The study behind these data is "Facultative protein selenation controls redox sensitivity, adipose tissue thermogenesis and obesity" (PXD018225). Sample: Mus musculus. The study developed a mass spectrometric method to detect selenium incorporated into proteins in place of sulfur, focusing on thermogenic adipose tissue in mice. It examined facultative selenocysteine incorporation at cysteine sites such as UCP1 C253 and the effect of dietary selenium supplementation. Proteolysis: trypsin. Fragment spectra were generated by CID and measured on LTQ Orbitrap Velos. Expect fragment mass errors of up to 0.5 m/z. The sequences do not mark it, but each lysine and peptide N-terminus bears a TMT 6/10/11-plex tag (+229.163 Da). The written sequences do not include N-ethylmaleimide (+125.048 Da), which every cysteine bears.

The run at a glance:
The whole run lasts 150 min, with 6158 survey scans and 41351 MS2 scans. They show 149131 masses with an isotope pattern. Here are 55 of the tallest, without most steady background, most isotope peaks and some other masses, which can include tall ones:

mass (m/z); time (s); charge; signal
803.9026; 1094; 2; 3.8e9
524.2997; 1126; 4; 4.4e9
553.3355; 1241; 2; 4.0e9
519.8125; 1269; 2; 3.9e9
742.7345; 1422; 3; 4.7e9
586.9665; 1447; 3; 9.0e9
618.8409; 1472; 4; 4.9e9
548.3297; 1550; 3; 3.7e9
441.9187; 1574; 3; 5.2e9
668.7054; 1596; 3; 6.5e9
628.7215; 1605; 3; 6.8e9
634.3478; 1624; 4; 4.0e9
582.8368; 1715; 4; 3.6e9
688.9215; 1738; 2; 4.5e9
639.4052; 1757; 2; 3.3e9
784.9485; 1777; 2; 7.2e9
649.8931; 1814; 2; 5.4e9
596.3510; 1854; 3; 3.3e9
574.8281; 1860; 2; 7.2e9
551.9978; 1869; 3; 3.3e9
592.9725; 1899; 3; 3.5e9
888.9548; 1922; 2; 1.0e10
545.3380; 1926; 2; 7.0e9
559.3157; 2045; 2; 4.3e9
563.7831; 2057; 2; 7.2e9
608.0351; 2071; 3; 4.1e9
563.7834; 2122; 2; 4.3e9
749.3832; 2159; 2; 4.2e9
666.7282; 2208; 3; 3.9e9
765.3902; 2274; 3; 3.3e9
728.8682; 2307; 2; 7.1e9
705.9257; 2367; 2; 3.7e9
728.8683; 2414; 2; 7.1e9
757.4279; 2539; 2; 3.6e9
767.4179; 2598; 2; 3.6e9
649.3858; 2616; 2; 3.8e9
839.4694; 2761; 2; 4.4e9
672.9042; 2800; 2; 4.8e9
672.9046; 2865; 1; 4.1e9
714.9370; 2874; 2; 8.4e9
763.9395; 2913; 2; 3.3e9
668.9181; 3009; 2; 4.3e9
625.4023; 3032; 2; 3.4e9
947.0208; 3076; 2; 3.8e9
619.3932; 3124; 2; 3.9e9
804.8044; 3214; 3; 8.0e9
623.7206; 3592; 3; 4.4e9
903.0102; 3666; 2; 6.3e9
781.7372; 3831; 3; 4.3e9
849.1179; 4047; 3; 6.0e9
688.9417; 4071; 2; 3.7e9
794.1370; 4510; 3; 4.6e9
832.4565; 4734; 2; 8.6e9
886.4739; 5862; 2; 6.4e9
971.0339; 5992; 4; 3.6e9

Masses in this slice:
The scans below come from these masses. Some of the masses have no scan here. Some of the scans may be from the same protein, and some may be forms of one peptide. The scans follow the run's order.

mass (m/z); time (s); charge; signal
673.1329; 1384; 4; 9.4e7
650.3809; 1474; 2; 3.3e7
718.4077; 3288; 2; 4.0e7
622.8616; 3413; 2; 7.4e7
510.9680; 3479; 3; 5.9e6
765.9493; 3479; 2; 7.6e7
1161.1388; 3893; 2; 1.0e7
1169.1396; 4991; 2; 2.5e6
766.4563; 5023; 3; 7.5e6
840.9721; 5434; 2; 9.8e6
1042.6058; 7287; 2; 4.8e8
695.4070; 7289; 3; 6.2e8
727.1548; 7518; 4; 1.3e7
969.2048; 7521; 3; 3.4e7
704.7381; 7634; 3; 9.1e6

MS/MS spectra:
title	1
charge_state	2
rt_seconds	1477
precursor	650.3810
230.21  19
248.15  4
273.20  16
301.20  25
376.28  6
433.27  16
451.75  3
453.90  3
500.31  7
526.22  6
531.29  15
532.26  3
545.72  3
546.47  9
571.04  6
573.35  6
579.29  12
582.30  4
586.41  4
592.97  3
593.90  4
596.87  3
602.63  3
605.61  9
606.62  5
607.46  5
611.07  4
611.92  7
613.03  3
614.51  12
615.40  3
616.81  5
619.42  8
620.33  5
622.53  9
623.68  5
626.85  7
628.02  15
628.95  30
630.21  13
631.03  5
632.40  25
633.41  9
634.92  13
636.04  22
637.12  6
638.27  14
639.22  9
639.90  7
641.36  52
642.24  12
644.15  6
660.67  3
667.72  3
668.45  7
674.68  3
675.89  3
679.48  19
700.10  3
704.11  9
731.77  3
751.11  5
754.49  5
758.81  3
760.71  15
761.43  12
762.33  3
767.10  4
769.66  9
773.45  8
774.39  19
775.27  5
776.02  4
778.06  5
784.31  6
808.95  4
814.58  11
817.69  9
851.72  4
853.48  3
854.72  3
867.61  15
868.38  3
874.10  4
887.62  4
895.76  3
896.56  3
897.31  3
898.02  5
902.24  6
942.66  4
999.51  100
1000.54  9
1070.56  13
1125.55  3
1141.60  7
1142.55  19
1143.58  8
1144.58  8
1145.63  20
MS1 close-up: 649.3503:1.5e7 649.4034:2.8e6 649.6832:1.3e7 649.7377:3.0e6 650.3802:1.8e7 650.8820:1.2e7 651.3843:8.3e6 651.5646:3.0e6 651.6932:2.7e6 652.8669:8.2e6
Assigned peaks: y6 999.51, precursor-H2O 2+ 641.36, b1 301.20, y4 774.39, a1 273.20, y2 433.27, y6 iso1 1000.54, y3 546.47, b3 526.22, y1 376.28, y4 iso1 775.27, b4 754.49
Peptide matches:
- APQCLGK (0.98)

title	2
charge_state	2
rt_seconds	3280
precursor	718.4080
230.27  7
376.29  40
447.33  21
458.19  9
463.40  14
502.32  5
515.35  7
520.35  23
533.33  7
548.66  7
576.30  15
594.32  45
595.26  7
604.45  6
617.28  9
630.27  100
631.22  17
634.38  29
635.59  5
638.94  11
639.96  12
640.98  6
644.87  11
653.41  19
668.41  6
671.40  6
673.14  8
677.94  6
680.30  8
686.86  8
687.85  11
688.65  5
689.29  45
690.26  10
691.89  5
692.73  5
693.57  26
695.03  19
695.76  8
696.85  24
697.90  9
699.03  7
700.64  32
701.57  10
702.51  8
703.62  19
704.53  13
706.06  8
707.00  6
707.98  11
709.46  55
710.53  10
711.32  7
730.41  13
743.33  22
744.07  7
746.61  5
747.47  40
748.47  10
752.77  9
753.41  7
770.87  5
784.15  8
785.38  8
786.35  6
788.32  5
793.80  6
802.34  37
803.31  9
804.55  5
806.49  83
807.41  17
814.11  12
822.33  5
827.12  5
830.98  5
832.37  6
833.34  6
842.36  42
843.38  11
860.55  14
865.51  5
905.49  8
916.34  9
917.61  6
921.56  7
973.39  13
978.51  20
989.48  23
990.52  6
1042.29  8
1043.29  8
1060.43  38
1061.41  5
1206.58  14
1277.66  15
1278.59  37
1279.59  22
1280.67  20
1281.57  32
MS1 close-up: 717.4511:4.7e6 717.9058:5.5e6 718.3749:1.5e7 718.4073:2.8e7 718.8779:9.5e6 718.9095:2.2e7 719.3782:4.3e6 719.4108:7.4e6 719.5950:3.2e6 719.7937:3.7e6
Assigned peaks: b3 630.27, y5 806.49, precursor-H2O 2+ 709.46, y3 594.32, b5 842.36, y1 376.29, b7 1060.43, y4 693.57, b6 989.48, b4 743.33, y2 447.33, y7 978.51, y5 iso1 807.41, b3 iso1 631.22, y3-H2O 576.30, b5 iso1 843.38, b1 458.19, y3 iso1 595.26, b2 515.35, y6 921.56, b6 iso1 990.52, b7 iso1 1061.41
Peptide matches:
- CGDLVFAK (0.99)

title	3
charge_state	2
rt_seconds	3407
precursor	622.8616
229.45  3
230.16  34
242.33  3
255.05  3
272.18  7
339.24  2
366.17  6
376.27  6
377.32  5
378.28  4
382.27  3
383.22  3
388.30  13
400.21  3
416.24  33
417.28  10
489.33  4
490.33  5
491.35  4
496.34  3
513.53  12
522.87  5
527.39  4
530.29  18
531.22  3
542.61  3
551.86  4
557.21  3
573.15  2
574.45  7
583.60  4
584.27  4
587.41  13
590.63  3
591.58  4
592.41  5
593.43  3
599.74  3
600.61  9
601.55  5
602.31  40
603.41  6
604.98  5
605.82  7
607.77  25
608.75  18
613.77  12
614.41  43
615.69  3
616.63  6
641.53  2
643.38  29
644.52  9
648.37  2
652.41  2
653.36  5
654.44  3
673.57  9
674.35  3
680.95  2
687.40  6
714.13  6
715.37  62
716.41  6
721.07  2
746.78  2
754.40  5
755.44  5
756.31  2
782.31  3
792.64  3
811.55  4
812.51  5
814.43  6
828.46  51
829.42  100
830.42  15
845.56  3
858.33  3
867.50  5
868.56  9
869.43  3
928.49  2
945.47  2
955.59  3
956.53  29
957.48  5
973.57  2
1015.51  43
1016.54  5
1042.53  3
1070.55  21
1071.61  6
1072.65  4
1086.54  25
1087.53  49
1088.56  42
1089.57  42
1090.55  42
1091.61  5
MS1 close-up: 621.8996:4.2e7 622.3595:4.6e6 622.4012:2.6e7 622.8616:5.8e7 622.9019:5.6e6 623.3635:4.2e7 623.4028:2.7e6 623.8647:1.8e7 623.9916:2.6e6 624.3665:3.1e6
Assigned peaks: y6 829.42, b3 715.37, b4 828.46, b2 602.31, b1 416.24, y5 643.38, b5 956.53, b6 1070.55, y4 530.29, y6 iso1 830.42, a1 388.30, precursor-H2O 2+ 613.77, y5 iso1 644.52, b6 iso1 1071.61, b3 iso1 716.41, a3 687.40, b2 iso1 603.41, b5 iso1 957.48, b2-H2O 584.27, y3-NH3 400.21, y4 iso1 531.22
Peptide matches:
- WWILQNR (0.99)

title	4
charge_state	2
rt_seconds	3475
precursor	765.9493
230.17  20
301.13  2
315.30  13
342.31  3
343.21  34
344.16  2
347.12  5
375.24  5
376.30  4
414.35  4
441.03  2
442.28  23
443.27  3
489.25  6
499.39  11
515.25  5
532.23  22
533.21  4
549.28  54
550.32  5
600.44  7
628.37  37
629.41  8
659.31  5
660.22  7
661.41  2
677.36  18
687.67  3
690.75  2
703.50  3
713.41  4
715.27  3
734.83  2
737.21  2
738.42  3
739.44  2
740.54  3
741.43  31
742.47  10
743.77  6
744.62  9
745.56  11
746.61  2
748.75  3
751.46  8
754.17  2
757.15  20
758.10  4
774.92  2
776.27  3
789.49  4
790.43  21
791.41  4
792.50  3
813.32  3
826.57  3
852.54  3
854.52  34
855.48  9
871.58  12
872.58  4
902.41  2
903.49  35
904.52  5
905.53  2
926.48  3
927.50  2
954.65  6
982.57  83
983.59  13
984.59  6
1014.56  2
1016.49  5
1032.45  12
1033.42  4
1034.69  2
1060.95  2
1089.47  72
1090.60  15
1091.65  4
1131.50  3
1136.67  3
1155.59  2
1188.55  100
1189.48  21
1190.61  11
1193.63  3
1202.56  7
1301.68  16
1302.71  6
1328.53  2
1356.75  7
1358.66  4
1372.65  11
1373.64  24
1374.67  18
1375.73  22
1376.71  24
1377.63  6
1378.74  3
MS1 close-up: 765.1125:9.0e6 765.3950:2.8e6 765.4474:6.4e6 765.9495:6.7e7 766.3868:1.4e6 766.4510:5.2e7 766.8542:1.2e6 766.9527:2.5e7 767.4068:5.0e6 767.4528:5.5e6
Assigned peaks: y11 1188.55, b7 982.57, y10 1089.47, y5 549.28, b4 628.37, y8 903.49, b1 343.21, b6 854.52, b5 741.43, b2 442.28, y5-NH3 532.23, y11 iso1 1189.48, y7 790.43, precursor-H2O 2+ 757.15, y6 677.36, y10 iso1 1090.60, b7 iso1 983.59, a1 315.30, y9 1032.45, b3 499.39, b5 iso1 742.47, b6 iso1 855.48, b4 iso1 629.41, a4 600.44, b11 1356.75, y6-NH3 660.22, y5 iso1 550.32, y6-H2O 659.31, y8 iso1 904.52, y7 iso1 791.41, y9 iso1 1033.42, a5 713.41, y5-NH3 iso1 533.21, a2 414.35, b10 1193.63, b9 1136.67, a6 826.57, b2 iso1 443.27, y9-H2O 1014.56, y6-NH3 iso1 661.41
Peptide matches:
- IVGELLQPGGYR (0.99)

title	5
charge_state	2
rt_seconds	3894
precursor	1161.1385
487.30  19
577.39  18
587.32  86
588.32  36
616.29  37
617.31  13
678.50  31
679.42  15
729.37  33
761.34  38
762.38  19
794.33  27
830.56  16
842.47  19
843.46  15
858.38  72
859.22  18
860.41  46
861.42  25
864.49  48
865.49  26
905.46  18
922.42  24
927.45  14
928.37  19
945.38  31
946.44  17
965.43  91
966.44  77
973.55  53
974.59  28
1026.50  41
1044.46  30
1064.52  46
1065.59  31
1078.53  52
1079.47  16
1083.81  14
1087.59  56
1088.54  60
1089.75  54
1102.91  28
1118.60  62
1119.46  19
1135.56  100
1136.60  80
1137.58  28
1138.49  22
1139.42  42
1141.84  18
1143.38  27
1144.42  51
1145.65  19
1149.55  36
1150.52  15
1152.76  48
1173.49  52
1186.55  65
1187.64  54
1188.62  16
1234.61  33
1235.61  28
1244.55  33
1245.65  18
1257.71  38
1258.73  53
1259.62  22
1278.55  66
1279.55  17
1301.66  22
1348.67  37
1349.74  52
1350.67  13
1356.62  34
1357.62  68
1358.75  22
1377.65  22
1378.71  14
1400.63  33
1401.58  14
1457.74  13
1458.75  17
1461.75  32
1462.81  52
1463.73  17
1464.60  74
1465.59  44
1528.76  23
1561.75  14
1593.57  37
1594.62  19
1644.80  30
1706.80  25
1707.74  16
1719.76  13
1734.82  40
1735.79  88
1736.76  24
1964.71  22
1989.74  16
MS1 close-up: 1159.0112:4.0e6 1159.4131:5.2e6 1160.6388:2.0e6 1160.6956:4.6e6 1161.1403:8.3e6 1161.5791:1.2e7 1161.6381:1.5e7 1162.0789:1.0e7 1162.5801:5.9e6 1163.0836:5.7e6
Assigned peaks: y10 1135.56, y8 965.43, b3 587.32, y10 iso1 1136.60, b9 1186.55, b8 1087.59, b9 iso1 1187.64, b7 973.55, y7 864.49, b6 860.41, y9 1064.52, y16 1734.82, b10 1257.71, b5 761.34, y12 1348.67, b3 iso1 588.32, b11 1356.62, y11 1234.61, y13 1461.75, y9 iso1 1065.59, y5 678.50, b7 iso1 974.59, y11 iso1 1235.61, y7 iso1 865.49, b6 iso1 861.42, b6-H2O 842.47, b5 iso1 762.38, y4 577.39, y5 iso1 679.42, b12 1457.74
Peptide matches:
- EIDSSVLNVAVTGETGSGK (0.99)

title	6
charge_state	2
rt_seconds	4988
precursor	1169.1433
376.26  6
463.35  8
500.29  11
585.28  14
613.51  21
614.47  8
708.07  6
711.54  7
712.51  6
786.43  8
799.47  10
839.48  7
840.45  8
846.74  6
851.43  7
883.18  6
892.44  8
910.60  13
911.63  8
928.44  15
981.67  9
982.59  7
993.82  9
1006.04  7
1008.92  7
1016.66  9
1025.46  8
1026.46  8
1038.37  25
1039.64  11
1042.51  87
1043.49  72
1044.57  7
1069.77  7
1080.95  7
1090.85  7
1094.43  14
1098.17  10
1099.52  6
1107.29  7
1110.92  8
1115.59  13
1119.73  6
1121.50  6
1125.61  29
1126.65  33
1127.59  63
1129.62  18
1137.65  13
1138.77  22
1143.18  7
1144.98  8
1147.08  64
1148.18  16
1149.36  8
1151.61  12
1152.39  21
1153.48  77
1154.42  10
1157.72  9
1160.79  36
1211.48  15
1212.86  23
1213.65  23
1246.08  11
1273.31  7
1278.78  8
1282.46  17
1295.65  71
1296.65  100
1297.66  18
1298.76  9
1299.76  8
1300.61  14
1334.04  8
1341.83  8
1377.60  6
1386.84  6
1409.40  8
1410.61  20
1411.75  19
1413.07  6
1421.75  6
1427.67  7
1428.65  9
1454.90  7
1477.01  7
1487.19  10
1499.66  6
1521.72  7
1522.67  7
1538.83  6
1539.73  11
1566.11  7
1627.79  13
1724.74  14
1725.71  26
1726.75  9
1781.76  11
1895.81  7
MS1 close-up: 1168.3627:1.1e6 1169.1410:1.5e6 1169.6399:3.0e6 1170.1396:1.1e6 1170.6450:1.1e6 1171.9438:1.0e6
Assigned peaks: b7 1042.51, b7 iso1 1043.49, y11 1295.65, y9 1125.61, y8 1038.37, b9 1212.86, b4 613.51, y12 or b12-NH3 1410.61, y14 1724.74, a4 585.28, y6 or b6-NH3 910.60, b3 500.29, b5 799.47, y7 981.67, y11-NH3 1278.78, y2 463.35, b4 iso1 614.47, b7-NH3 1025.46, y6-H2O 892.44, y7 iso1 982.59, y13-NH3 iso1 1522.67, y5 839.48, b12 1427.67, y4 711.54, y13-NH3 1521.72, y13 1538.83, b8 1099.52, y1 376.26
Peptide matches:
- VNGIWQDGLSGAAQTFSK (0.99)

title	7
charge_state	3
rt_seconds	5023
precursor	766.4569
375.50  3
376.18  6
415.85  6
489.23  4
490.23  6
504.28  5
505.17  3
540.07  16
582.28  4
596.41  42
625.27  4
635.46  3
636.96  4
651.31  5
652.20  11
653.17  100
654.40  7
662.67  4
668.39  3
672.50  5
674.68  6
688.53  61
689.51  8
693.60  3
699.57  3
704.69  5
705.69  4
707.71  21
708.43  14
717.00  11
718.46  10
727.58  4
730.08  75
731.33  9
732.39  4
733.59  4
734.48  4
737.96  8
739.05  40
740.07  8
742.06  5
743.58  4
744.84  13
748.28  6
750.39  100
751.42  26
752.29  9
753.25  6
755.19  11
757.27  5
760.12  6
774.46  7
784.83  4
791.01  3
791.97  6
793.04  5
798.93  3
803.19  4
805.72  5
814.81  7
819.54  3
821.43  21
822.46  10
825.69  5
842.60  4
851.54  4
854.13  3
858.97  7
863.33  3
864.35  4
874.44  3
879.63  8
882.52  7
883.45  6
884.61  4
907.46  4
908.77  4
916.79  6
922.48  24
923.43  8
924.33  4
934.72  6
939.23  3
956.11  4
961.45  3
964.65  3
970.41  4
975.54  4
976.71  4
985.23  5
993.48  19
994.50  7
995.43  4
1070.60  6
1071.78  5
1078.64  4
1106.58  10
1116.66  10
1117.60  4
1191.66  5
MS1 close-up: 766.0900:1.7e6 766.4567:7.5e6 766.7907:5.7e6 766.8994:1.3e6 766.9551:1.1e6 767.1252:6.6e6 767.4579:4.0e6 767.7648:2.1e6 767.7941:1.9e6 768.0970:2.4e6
Assigned peaks: y8 750.39, b10 2+ or y7 653.17, b12-H2O 2+ or y15-H2O 2+ 730.08, b11 2+ 688.53, y6 596.41, y15 2+ or b12 2+ 739.05, y8 iso1 751.42, y10 922.48, y9 821.43, y11 993.48, b8 2+ 540.07, y9 iso1 822.46, y12 1106.58, y10 iso1 923.43, y11 iso1 994.50, b4 651.31, b9 1191.66, b8 1078.64
Peptide matches:
- RPPALGWALLATAPGPGLGPR (0.99)

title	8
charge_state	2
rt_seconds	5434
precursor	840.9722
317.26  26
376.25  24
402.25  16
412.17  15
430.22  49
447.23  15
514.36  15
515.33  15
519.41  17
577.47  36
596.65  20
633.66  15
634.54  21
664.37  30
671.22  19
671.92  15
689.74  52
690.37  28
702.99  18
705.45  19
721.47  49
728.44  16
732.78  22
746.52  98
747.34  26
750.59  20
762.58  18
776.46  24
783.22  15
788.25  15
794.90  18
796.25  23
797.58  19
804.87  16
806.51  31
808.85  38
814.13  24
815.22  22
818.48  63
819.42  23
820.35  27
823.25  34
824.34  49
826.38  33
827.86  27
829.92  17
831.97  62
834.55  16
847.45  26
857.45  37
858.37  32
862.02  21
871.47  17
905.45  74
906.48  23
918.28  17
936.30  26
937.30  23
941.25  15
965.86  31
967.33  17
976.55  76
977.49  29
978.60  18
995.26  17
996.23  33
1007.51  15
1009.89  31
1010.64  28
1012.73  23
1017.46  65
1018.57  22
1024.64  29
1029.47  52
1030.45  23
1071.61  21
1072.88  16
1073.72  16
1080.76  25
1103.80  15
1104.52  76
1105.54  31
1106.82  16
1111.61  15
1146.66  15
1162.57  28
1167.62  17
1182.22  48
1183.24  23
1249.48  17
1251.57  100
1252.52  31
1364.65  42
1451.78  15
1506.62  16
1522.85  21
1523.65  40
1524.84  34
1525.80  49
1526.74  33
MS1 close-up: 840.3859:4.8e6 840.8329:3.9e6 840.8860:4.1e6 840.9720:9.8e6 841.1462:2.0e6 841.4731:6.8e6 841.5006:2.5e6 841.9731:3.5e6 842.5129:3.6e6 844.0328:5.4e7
Assigned peaks: y12 1251.57, y11 1104.52, b8 976.55, b7 905.45, y10 1017.46, precursor-H2O 2+ 831.97, b5 721.47, b2 430.22, y13 1364.65, y11 iso1 1105.54, y12 iso1 1252.52, b4 664.37, b8 iso1 977.49, b9 1162.57, y8 847.45, b1 317.26, y7 776.46, b7 iso1 906.48, y10 iso1 1018.57, y6 705.45, a2 402.25, b6 834.55, b2-H2O 412.17
Peptide matches:
- SIFSGIAAWSSVAR (0.99)

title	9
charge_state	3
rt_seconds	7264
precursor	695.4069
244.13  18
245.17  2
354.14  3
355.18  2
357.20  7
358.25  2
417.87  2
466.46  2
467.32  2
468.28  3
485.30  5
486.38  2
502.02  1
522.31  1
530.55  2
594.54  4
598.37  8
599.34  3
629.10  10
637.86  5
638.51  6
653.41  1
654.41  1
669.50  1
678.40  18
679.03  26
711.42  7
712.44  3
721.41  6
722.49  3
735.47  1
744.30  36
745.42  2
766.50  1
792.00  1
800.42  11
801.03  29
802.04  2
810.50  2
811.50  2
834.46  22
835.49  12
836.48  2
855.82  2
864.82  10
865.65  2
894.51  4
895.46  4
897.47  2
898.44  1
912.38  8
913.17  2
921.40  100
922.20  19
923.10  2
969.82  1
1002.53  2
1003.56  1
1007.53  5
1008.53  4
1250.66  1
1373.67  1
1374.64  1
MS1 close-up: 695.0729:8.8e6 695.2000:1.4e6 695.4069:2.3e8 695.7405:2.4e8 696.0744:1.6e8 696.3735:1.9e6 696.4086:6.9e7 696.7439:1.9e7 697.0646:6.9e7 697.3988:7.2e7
Assigned peaks: b15 2+ 921.40, b12 2+ 744.30, b5 834.46, y2 244.13, b11-H2O 2+ 678.40, b5 iso1 835.49, b13 2+ 800.42, b14 2+ 864.82, b10-H2O 2+ 629.10, y5 598.37, y3 357.20, y6 711.42, b4 721.41, b10 2+ 637.86, y4 485.30, y9-H2O 1007.53, b9 2+ 594.54, y6 iso1 712.44, y5 iso1 599.34, y4-NH3 468.28, b4 iso1 722.49, y8 897.47, y7 810.50, y4 iso1 486.38, y3 iso1 358.25, y8 iso1 898.44, y12 1250.66
Peptide matches:
- NITYLPAGQSVLLQLPQ (0.99)

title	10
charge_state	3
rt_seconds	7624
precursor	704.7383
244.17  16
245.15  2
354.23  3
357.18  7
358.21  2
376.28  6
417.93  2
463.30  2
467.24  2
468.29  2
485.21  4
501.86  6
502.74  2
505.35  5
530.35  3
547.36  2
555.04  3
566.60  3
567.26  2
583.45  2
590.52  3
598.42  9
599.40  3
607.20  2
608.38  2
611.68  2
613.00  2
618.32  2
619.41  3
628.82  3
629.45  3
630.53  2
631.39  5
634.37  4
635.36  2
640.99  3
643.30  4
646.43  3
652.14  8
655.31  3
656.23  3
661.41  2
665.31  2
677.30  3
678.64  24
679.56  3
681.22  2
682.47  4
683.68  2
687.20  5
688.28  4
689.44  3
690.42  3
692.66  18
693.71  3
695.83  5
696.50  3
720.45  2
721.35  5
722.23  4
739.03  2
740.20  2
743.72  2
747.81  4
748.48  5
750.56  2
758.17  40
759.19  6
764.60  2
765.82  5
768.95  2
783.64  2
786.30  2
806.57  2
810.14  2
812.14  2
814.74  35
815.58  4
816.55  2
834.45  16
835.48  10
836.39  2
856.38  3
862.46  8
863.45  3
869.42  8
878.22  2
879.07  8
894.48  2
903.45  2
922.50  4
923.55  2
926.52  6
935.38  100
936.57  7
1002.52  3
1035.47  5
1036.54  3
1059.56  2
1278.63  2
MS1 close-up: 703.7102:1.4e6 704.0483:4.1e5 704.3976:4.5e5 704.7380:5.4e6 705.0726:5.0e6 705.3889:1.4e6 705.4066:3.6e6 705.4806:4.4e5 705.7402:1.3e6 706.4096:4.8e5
Assigned peaks: b15 2+ 935.38, b12 2+ 758.17, b13 2+ 814.74, b11-H2O 2+ 692.66, y2 244.17, b5 834.45, b5 iso1 835.48, y5 598.42, b14-H2O 2+ 869.42, y3 357.18, b4 721.35, y4 485.21, y5 iso1 599.40, b7 1002.52, y4-H2O 467.24, y12 1278.63, y3 iso1 358.21, b8 1059.56
Peptide matches:
- NITYLPAGQS(fo)VLLQLPQ (0.35)

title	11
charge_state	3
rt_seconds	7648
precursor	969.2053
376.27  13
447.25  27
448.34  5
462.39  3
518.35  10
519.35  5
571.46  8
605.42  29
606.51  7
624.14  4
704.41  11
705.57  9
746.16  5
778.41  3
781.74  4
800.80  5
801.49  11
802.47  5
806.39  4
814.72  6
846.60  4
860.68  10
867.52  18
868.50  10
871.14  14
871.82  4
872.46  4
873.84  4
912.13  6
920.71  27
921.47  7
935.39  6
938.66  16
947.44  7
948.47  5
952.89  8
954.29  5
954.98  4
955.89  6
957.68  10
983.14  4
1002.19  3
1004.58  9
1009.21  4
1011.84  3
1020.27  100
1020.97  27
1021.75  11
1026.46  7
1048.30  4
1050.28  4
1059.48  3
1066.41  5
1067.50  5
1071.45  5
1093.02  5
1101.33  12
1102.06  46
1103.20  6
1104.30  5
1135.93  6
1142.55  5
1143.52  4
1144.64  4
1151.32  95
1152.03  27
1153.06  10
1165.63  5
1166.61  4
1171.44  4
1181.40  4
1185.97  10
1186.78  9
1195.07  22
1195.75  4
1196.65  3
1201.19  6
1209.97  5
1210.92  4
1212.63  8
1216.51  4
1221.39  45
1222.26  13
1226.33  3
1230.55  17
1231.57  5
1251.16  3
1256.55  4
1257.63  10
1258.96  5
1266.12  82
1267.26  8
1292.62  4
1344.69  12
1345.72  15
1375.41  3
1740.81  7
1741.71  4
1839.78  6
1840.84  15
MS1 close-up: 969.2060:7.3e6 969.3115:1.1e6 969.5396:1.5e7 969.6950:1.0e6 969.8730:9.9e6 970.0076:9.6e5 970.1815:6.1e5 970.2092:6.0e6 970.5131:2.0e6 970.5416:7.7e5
Assigned peaks: b16 2+ 1020.27, b18 2+ 1151.32, b21 2+ 1266.12, b17 2+ 1102.06, b20-H2O 2+ 1221.39, y4 605.42, y2 447.25, b14 2+ 920.71, b19 2+ 1195.07, y6 867.52, b9 or b20 2+ 1230.55, y7 938.66, b13 2+ 871.14, y1 376.27, b10 1344.69, y5 704.41, y6 iso1 868.50, y3 518.35, b7 1004.58, b9-H2O 1212.63, b3 571.46, y4 iso1 606.51, b6 947.44, b13 1740.81, y9 1165.63, y2 iso1 448.34, b6 iso1 948.47, y9 iso1 1166.61, b5 846.60, b13 iso1 1741.71
Peptide matches:
- ELVFQTGPENPWLVQAYVSAAK (0.99)

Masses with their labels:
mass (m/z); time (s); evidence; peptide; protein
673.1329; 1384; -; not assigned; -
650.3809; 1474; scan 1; APQCLGK; Hnrnpu
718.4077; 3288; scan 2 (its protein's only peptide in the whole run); CGDLVFAK; Hdgf (rests on one peptide)
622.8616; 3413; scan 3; WWILQNR; Timm29
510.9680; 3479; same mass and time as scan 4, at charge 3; IVGELLQPGGYR; Sqle
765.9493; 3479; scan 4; IVGELLQPGGYR; Sqle
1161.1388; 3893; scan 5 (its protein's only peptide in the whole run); EIDSSVLNVAVTGETGSGK; Iigp1 (rests on one peptide)
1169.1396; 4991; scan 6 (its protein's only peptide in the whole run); VNGIWQDGLSGAAQTFSK; Slc41a2 (rests on one peptide)
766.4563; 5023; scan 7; RPPALGWALLATAPGPGLGPR; Pex6
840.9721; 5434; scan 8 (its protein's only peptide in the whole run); SIFSGIAAWSSVAR; Mtdh (rests on one peptide)
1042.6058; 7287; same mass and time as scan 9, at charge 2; NITYLPAGQSVLLQLPQ; Phb1
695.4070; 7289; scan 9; NITYLPAGQSVLLQLPQ; Phb1
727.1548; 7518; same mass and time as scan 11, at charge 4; ELVFQTGPENPWLVQAYVSAAK; Ermp1
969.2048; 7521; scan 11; ELVFQTGPENPWLVQAYVSAAK; Ermp1
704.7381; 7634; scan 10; NITYLPAGQS(fo)VLLQLPQ (only a guess); Phb1, if the peptide is right